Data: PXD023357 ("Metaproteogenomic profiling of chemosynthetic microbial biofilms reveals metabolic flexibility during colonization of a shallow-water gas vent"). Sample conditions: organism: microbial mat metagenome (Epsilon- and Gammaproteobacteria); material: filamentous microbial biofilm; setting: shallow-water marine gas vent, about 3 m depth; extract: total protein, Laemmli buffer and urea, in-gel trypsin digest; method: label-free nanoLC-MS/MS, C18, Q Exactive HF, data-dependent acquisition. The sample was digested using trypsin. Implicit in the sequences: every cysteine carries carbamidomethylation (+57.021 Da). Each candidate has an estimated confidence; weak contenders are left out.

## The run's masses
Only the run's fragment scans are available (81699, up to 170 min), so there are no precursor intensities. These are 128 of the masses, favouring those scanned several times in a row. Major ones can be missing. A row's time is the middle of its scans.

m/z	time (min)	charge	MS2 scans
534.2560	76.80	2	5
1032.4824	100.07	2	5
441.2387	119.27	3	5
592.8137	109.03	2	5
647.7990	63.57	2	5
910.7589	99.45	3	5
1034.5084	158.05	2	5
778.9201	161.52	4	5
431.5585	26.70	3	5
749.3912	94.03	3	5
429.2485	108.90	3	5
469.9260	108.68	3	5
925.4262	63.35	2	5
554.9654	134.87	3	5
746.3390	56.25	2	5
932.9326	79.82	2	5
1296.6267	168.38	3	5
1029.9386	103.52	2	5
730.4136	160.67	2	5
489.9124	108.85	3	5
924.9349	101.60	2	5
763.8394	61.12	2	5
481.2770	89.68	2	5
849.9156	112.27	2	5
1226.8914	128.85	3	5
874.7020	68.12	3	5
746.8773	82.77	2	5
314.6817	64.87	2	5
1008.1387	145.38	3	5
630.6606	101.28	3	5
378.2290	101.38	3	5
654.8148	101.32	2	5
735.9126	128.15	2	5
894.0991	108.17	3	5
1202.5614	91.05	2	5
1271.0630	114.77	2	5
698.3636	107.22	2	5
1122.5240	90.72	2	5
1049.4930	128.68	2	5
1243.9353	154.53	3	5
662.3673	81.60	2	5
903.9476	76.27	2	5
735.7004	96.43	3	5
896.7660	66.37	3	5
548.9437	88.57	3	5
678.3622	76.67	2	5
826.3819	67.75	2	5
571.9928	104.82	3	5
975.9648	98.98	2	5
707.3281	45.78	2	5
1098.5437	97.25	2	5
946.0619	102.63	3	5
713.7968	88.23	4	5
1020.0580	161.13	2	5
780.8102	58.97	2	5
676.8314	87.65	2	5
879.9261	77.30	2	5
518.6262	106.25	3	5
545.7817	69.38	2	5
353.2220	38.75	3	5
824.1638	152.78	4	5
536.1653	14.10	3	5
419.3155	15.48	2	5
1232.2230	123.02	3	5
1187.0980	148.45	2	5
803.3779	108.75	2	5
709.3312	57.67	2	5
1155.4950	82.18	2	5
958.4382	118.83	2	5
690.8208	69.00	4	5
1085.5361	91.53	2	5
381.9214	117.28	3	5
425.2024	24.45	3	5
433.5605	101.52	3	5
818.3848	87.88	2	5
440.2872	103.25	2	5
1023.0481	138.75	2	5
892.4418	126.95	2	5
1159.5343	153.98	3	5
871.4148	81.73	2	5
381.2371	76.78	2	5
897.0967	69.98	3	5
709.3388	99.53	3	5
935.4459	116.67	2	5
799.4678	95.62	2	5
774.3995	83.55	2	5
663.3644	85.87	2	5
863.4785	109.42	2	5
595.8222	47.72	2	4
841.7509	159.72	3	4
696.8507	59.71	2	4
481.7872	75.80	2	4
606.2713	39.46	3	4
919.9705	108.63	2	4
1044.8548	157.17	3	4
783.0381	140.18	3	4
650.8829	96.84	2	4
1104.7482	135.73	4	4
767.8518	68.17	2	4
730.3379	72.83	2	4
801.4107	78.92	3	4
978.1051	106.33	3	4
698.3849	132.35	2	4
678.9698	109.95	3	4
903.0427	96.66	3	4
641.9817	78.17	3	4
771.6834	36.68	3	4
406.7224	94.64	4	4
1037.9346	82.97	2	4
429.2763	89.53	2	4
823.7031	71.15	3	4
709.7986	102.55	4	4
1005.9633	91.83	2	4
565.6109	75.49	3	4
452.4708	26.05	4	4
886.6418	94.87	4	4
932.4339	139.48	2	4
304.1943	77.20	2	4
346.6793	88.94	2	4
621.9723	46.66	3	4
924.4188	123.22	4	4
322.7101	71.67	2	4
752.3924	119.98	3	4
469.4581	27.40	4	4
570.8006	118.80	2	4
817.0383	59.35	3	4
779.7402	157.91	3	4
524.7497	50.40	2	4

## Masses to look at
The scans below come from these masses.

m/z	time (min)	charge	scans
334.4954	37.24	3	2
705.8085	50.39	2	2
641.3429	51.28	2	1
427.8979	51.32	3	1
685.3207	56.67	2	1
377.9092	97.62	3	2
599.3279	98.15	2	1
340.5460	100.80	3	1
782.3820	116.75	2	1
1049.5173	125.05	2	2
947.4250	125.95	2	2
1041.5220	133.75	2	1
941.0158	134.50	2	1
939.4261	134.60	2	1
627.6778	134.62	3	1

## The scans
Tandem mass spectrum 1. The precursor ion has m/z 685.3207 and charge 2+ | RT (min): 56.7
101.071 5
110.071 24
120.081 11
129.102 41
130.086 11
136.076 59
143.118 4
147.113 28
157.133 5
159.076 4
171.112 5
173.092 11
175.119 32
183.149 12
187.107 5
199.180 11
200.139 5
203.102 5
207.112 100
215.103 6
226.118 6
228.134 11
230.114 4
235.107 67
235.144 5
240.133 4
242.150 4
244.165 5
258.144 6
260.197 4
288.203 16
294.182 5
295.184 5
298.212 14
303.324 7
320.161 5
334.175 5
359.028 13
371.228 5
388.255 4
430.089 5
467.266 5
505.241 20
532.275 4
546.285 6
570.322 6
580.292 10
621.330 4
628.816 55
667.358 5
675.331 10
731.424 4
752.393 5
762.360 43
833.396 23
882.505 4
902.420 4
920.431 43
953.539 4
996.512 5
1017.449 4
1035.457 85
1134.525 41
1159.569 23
Interpreted peaks: 175.12 y1 +R; 288.20 y2 +I; 546.29 y4 +EE; 675.33 y5 +E; 762.36 y6 +S; 833.40 y7 +A; 920.43 y8 +S; 1035.46 y9 +D; 1134.53 y10 +V; 235.11 b2 +AY; 334.18 b3 +V; 902.42 y8-H2O; 1017.45 y9-H2O; 207.11 a2; 159.08 int. SA; 187.11 int. VD-CO; 215.10 int. VD; 136.08 immonium Y
Matches:
* AYVDSASEEEIR at M+1 - confident, 99%

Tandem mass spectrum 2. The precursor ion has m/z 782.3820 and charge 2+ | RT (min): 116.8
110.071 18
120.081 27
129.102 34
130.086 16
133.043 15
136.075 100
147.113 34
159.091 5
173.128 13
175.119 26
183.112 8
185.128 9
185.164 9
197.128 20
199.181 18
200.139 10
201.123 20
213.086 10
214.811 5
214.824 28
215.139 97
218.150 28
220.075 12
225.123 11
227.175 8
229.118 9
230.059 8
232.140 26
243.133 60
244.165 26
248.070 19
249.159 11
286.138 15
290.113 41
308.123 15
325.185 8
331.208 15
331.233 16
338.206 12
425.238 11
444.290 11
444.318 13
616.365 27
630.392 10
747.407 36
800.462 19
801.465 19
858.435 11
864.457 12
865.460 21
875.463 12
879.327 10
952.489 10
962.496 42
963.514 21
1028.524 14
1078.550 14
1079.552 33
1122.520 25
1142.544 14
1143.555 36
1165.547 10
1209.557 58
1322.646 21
Interpreted peaks: 175.12 y1 +R; 232.14 y2 +G; 331.21 y3 +V; 444.29 y4 +I; 630.39 y6 +SV; 864.46 y8 +SM[Oxidation]; 1142.54 y10 +DY; 308.12 b3 +GSY; 800.46 y8-CH4SO; 1078.55 y10-CH4SO; 290.11 b3-H2O; 136.08 immonium Y; 801.47 y8-CH4SO iso1; 865.46 y8 iso1; 1079.55 y10-CH4SO iso1; 1143.56 y10 iso1
Matches:
* GSYLDYSM[Oxidation]SVIVGR at M+1 - confident, 99%

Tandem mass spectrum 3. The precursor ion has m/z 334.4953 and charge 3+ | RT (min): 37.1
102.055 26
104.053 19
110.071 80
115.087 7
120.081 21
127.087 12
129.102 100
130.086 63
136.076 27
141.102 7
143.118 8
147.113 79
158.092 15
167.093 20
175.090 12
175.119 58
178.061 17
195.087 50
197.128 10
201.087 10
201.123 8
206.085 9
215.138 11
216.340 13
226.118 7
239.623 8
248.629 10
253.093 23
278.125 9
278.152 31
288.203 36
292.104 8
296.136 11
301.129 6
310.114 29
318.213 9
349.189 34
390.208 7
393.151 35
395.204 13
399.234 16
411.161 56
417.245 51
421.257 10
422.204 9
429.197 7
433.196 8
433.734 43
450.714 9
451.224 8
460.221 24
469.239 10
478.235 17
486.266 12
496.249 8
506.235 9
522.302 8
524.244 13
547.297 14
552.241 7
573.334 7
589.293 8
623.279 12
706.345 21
Interpreted peaks: 147.11 y1 +K; 278.15 y2 +M; 349.19 y3 +A; 478.24 y4 +E; 239.62 y4++; 706.35 y6 +DI; 422.20 y7++ +H; 450.71 y8++ +G; 296.14 b3 +TGH; 411.16 b4 +D; 206.09 b4++; 524.24 b5 +I; 129.10 y1-H2O; 130.09 y1-NH3; 460.22 y4-H2O; 278.13 b3-H2O; 393.15 b4-H2O; 506.24 b5-H2O; 496.25 a5; 310.11 int. GHD; 429.20 int. DIEA; 102.06 immonium E; 104.05 immonium M; 110.07 immonium H
Matches:
* TGHDIEAMK - confident, 99%

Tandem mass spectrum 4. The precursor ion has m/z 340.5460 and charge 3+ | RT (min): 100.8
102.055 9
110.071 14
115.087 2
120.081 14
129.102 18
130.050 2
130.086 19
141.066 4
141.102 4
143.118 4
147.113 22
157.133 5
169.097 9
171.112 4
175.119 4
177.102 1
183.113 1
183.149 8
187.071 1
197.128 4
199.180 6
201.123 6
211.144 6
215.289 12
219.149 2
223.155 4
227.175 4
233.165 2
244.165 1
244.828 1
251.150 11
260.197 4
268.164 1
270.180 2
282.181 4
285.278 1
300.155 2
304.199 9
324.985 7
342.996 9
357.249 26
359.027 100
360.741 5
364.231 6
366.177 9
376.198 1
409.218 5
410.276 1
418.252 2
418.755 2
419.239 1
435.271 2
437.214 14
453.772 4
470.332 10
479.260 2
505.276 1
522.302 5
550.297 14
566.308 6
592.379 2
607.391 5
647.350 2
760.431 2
Interpreted peaks: 147.11 y1 +K; 260.20 y2 +L; 357.25 y3 +P; 470.33 y4 +L; 607.39 y5 +H; 304.20 y5++; 360.74 y6++ +L; 418.25 y7++ +D; 453.77 y8++ +A; 300.16 b3 +IAD; 550.30 b5 +LH; 760.43 b7 +LP; 129.10 y1-H2O; 130.09 y1-NH3; 157.13 a2; 522.30 a5; 364.23 int. LHL; 366.18 int. DLH; 437.21 int. ADLH; 479.26 int. DLHL; 110.07 immonium H
Matches:
* IADLHLPLK - possible, 50%
* IADLHLPIK - possible, 50%
I/L variants: identical fragment masses.

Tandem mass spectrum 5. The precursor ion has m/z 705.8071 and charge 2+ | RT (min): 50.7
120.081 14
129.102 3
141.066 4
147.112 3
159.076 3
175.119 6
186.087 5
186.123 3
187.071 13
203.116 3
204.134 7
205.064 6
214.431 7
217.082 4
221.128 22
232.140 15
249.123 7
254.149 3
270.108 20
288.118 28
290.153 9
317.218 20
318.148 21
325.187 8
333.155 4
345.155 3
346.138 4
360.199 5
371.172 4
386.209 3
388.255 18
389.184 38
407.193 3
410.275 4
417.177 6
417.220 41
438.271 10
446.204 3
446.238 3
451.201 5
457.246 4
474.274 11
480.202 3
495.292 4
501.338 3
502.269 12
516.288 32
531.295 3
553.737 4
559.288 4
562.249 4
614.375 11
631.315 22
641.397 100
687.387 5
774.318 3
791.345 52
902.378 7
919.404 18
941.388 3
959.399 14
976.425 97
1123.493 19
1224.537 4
Interpreted peaks: 175.12 y1 +R; 232.14 y2 +G; 360.20 y3 +Q; 417.22 y4 +G; 516.29 y5 +V; 919.40 y8 +ECN; 976.43 y9 +G; 1123.49 y10 +F; 562.25 y10++; 1224.54 y11 +T; 187.07 b2 +GE; 288.12 b3 +T; 902.38 y8-NH3; 451.20 y8-H2O++; 959.40 y9-NH3; 480.20 y9-NH3++; 553.74 y10-NH3++; 270.11 b3-H2O; 417.18 b4-H2O; 159.08 a2; 186.09 int. GQ; 221.13 int. TF-CO; 249.12 int. TF; 120.08 immonium F
Matches:
* GETFGECNVGQGR - confident, 99%

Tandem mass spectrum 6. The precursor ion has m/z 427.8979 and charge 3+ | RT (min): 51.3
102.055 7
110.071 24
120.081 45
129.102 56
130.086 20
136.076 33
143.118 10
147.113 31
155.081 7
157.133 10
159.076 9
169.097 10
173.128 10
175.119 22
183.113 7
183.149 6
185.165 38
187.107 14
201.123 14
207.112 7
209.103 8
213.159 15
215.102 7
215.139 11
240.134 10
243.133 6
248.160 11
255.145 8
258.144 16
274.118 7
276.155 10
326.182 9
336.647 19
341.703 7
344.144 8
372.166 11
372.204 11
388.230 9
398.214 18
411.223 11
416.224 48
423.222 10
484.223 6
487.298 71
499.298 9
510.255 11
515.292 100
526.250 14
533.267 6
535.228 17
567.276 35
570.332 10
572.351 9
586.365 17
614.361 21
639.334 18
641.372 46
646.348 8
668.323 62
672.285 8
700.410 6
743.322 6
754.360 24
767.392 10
Interpreted peaks: 147.11 y1 +K; 276.16 y2 +E; 423.22 y3 +F; 510.26 y4 +S; 567.28 y5 +G; 668.32 y6 +T; 767.39 y7 +V; 416.22 b4; 515.29 b5 +V; 614.36 b6 +V; 129.10 y1-H2O; 130.09 y1-NH3; 258.14 y2-H2O; 398.21 b4-H2O; 388.23 a4; 487.30 a5; 586.37 a6; 102.06 immonium E; 120.08 immonium F
Matches:
* RATSVVTGSFEK - confident, 99%

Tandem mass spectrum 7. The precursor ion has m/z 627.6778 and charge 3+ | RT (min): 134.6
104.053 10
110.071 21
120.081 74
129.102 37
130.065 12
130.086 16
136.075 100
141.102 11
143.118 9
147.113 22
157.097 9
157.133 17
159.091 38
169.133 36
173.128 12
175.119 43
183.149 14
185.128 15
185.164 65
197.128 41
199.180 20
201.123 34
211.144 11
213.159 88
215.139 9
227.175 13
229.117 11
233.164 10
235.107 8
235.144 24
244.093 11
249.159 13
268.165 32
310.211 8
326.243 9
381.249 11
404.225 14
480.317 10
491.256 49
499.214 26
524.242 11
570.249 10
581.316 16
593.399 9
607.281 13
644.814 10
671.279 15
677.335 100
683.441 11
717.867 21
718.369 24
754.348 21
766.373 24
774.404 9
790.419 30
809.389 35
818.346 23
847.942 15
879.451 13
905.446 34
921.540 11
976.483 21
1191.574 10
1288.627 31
Interpreted peaks: 175.12 y1 +R; 404.23 y3 +TQ; 491.26 y4 +S; 677.34 y5 +W; 790.42 y6 +I; 905.45 y7 +D; 976.48 y8 +A; 1191.57 y10 +SQ; 1288.63 y11 +P; 644.81 y11++; 227.18 b2 +II; 326.24 b3 +V; 593.40 b6 +PVA; 199.18 a2; 268.17 int. PVA; 310.21 int. IVP; 499.21 int. PSQAD; 159.09 immonium W
Matches:
* IIVPVAPSQADIWSTQR - confident, 99%

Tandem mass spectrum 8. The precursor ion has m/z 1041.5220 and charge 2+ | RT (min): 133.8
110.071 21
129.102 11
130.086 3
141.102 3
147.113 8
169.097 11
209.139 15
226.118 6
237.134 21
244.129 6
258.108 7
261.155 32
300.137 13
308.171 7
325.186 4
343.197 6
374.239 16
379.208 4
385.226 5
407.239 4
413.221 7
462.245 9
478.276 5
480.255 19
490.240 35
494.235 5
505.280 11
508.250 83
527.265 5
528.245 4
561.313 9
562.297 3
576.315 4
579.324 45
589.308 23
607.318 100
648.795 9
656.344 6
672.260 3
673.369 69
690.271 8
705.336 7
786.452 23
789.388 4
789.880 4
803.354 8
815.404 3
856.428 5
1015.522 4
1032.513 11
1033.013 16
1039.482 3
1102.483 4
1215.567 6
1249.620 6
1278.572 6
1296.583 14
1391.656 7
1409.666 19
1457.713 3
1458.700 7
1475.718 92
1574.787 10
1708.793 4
Interpreted peaks: nothing assigned
Matches: no peptide assigned

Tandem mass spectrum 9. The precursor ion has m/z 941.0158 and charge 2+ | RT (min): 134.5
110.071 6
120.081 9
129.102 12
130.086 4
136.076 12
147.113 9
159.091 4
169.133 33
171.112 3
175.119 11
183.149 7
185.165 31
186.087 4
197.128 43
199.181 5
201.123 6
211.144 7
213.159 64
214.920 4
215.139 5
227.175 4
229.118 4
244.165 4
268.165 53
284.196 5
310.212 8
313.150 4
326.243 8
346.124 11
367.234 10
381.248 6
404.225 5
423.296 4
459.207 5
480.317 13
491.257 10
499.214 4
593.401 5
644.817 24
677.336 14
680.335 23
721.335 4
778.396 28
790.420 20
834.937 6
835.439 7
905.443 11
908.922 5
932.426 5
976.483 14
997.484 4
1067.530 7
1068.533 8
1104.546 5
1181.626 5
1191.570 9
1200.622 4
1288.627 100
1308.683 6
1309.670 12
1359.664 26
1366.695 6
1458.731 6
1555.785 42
The same neutral mass as scan 7, in a different charge state and at about the same time. Shared peaks include scan 7's y4, y5, y6, y7, y8, y10, y11 and y11++.
Interpreted peaks: 175.12 y1 +R; 404.23 y3 +TQ; 491.26 y4 +S; 677.34 y5 +W; 790.42 y6 +I; 905.44 y7 +D; 976.48 y8 +A; 1104.55 y9 +Q; 1191.57 y10 +S; 1288.63 y11 +P; 644.82 y11++; 1359.66 y12 +A; 680.34 y12++; 1458.73 y13 +V; 1555.79 y14 +P; 778.40 y14++; 227.18 b2 +II; 326.24 b3 +V; 423.30 b4 +P; 593.40 b6 +VA; 199.18 a2; 169.13 int. VP-CO; 171.11 int. VA; 185.17 int. IV-CO; 197.13 int. VP; 201.12 int. DI-CO; 213.16 int. IV; 229.12 int. DI; 268.17 int. PVA; 310.21 int. IVP; 313.15 int. PSQ; 367.23 int. VPVA; 499.21 int. PSQAD; 159.09 immonium W
Matches:
* IIVPVAPSQADIWSTQR - confident, 99%

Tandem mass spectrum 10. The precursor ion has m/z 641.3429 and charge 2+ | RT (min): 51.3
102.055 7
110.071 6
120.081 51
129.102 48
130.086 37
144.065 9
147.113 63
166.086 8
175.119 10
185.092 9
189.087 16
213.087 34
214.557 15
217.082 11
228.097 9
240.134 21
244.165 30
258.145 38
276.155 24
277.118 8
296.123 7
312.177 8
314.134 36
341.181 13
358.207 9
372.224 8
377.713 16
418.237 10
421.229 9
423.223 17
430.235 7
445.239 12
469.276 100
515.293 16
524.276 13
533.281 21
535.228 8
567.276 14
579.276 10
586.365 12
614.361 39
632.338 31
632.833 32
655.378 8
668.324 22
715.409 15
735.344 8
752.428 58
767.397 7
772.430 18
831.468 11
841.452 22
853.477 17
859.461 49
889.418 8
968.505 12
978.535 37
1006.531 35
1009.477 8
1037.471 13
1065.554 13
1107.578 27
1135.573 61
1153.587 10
The same neutral mass as scan 6, at another charge and at about the same time. The peaks in common include scan 6's b5, b6, y1, y2, y3, y5, y6 and y7.
Interpreted peaks: 147.11 y1 +K; 276.16 y2 +E; 423.22 y3 +F; 567.28 y5 +GS; 668.32 y6 +T; 767.40 y7 +V; 515.29 b5; 614.36 b6 +V; 715.41 b7 +T; 358.21 b7++; 772.43 b8 +G; 859.46 b9 +S; 430.24 b9++; 1006.53 b10 +F; 1135.57 b11 +E; 129.10 y1-H2O; 130.09 y1-NH3; 258.15 y2-H2O; 377.71 b8-H2O++; 841.45 b9-H2O; 421.23 b9-H2O++; 586.37 a6; 831.47 a9; 978.54 a10; 1107.58 a11; 632.34 prec-H2O++; 632.83 prec-NH3++; 189.09 int. TS; 277.12 int. FE; 102.06 immonium E; 120.08 immonium F
Matches:
* RATSVVTGSFEK - confident, 99%

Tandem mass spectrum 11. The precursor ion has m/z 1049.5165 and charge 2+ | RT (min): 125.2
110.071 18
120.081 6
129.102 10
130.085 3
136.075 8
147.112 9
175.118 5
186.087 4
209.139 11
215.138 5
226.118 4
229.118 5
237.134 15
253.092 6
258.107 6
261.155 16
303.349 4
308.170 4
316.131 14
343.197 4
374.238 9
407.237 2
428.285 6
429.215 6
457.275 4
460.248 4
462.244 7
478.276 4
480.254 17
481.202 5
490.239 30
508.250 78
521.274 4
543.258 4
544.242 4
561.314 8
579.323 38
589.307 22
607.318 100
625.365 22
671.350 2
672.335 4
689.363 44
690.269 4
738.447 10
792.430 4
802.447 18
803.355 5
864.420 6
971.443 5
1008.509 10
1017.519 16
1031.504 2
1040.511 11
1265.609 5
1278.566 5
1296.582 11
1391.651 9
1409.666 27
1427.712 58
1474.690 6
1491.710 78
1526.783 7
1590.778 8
Interpreted peaks: nothing assigned
Matches: not identified

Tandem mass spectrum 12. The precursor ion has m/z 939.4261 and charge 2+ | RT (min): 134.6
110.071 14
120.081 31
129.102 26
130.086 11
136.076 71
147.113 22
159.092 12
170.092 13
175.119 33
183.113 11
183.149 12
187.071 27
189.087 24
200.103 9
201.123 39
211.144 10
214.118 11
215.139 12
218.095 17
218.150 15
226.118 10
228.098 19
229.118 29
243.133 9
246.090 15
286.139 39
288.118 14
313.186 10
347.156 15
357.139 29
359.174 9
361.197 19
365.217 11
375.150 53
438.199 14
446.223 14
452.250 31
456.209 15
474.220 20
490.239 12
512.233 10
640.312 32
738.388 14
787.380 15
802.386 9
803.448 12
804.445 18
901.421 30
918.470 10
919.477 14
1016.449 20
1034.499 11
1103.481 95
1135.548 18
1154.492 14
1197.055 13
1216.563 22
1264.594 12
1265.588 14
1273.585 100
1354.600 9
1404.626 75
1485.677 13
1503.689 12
Interpreted peaks: 147.11 y1 +K; 218.15 y2 +A; 365.22 y3 +F; 452.25 y4 +S; 640.31 y6 +GM; 787.38 y7 +F; 901.42 y8 +N; 1016.45 y9 +D; 1103.48 y10 +S; 1216.56 y11 +I; 1273.59 y12 +G; 1404.63 y13 +M; 1503.69 y14 +V; 189.09 b2 +ST; 375.15 b4 +GE; 474.22 b5 +V; 129.10 y1-H2O; 130.09 y1-NH3; 201.12 y2-NH3; 1485.68 y14-H2O; 228.10 b3-H2O; 357.14 b4-H2O; 456.21 b5-H2O; 347.16 a4; 446.22 a5; 187.07 int. GE; 229.12 int. EV; 286.14 int. GEV; 288.12 int. TGE; 120.08 immonium F
Matches:
* STGEVMGISDNFGMSFAK - confident, 99%

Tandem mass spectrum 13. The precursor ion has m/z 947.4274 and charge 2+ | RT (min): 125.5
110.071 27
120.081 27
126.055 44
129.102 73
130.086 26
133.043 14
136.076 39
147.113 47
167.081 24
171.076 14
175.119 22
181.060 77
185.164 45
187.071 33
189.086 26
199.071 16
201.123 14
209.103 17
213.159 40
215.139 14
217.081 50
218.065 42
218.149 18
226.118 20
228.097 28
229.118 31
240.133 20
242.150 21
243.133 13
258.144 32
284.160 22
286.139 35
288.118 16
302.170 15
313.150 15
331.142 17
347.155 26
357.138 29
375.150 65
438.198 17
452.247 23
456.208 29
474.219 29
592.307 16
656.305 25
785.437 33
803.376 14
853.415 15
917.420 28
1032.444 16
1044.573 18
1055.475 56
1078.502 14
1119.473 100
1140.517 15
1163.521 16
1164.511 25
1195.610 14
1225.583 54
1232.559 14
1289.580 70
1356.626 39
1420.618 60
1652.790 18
Relative to scan 12, the neutral mass is about 16.00 Da heavier. The peaks in common include scan 12's b2, b4, b5, y1, y2 and y4. Shifted by that mass: scan 12's y6 to 656.31, y7 to 803.38, y8 to 917.42, y9 to 1032.44, y10 to 1119.47.
Interpreted peaks: 147.11 y1 +K; 218.15 y2 +A; 452.25 y4 +SF; 656.31 y6 +GM[Oxidation]; 803.38 y7 +F; 917.42 y8 +N; 1032.44 y9 +D; 1119.47 y10 +S; 1232.56 y11 +I; 1289.58 y12 +G; 1420.62 y13 +M; 189.09 b2 +ST; 375.15 b4 +GE; 474.22 b5 +V; 129.10 y1-H2O; 130.09 y1-NH3; 201.12 y2-NH3; 592.31 y6-CH4SO; 853.42 y8-CH4SO; 1055.48 y10-CH4SO; 1225.58 y12-CH4SO; 1356.63 y13-CH4SO; 171.08 b2-H2O; 228.10 b3-H2O; 357.14 b4-H2O; 456.21 b5-H2O; 347.16 a4; 240.13 int. GIS-H2O; 258.14 int. GIS; 286.14 int. GEV; 288.12 int. TGE; 120.08 immonium F
Matches:
* STGEVMGISDNFGM[Oxidation]SFAK - probable, 90%

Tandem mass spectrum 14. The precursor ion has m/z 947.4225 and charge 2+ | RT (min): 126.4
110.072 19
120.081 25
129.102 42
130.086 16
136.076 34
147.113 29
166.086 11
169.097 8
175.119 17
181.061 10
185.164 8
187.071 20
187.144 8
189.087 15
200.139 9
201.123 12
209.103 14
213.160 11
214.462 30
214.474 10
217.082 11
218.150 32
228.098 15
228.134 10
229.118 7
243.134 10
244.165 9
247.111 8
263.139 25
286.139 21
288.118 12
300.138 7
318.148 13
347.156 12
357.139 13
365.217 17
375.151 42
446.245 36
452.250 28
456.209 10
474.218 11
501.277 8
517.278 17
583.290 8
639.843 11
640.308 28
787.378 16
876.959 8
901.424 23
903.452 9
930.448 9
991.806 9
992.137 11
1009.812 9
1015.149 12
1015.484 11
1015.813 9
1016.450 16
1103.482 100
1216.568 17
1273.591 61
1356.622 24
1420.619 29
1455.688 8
Same precursor as scan 13. A modification may sit on another residue here, which would move the fragments between the two sites. Recurring here: scan 13's b2, b4, b5, y1, y2, y4 and y13.
Interpreted peaks: 147.11 y1 +K; 218.15 y2 +A; 365.22 y3 +F; 452.25 y4 +S; 583.29 y5 +M; 640.31 y6 +G; 787.38 y7 +F; 901.42 y8 +N; 1016.45 y9 +D; 1103.48 y10 +S; 1216.57 y11 +I; 1273.59 y12 +G; 1420.62 y13 +M[Oxidation]; 189.09 b2 +ST; 375.15 b4 +GE; 474.22 b5 +V; 129.10 y1-H2O; 130.09 y1-NH3; 200.14 y2-H2O; 201.12 y2-NH3; 1356.62 y13-CH4SO; 1455.69 y14-CH4SO; 228.10 b3-H2O; 357.14 b4-H2O; 456.21 b5-H2O; 347.16 a4; 187.07 int. GE; 229.12 int. EV; 247.11 int. VM[Oxidation]; 286.14 int. GEV; 288.12 int. TGE; 318.15 int. M[Oxidation]GI; 120.08 immonium F
Matches:
* STGEVM[Oxidation]GISDNFGMSFAK - confident, 99%

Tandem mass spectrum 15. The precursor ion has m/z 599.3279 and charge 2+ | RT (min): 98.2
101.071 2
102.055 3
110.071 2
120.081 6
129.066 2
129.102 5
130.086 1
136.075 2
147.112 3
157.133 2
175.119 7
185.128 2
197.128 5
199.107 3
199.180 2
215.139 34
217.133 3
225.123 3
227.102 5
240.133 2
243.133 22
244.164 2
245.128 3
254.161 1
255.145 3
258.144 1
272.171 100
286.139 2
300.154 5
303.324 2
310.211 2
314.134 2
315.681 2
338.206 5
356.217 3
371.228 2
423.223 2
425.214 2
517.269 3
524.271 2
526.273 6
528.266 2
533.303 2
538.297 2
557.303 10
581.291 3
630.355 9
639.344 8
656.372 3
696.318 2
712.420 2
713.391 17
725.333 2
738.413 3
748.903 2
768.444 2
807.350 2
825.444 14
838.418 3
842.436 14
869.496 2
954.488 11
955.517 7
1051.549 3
Interpreted peaks: nothing assigned
Matches: unassigned

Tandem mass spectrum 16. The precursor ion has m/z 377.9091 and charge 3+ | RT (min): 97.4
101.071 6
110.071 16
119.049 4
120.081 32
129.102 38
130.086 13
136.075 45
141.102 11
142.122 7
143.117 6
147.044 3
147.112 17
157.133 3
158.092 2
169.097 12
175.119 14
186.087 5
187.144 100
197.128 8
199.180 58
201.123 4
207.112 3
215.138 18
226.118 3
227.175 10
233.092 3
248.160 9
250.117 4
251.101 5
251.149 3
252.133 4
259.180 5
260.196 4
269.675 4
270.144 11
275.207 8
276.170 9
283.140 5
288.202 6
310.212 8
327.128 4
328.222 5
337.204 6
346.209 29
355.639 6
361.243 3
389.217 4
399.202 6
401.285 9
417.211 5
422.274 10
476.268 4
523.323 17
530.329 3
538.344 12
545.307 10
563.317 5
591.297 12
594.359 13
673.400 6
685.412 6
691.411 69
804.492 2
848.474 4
Interpreted peaks: 147.11 y1 +K; 275.21 y2 +K; 422.27 y3 +F; 523.32 y4 +T; 594.36 y5 +A; 691.41 y6 +P; 346.21 y6++; 804.49 y7 +I; 227.18 b2 +LI; 328.22 b3 +T; 129.10 y1-H2O; 130.09 y1-NH3; 673.40 y6-H2O; 337.20 y6-H2O++; 310.21 b3-H2O; 199.18 a2; 252.13 int. PAT-H2O; 270.14 int. PAT; 417.21 int. PATF; 545.31 int. PATFK; 120.08 immonium F
Matches:
* LITIPATFKK - possible, 55%
* LLTIPATFKK - possible, 45%
I/L variants: identical fragment masses.

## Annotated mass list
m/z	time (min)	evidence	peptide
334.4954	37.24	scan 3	TGHDIEAMK
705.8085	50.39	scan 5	GETFGECNVGQGR
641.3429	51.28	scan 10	RATSVVTGSFEK
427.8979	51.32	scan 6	RATSVVTGSFEK
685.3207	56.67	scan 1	AYVDSASEEEIR at M+1
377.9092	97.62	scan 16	LITIPATFKK (I or L uncertain)
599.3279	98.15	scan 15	unlabelled
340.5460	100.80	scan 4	IADLHLPLK (I or L uncertain)
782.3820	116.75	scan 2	GSYLDYSM[Oxidation]SVIVGR at M+1
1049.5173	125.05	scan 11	unlabelled
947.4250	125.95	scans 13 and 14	STGEVM[Oxidation]GISDNFGMSFAK
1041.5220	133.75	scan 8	unlabelled
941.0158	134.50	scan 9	IIVPVAPSQADIWSTQR
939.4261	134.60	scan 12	STGEVMGISDNFGMSFAK
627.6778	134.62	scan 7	IIVPVAPSQADIWSTQR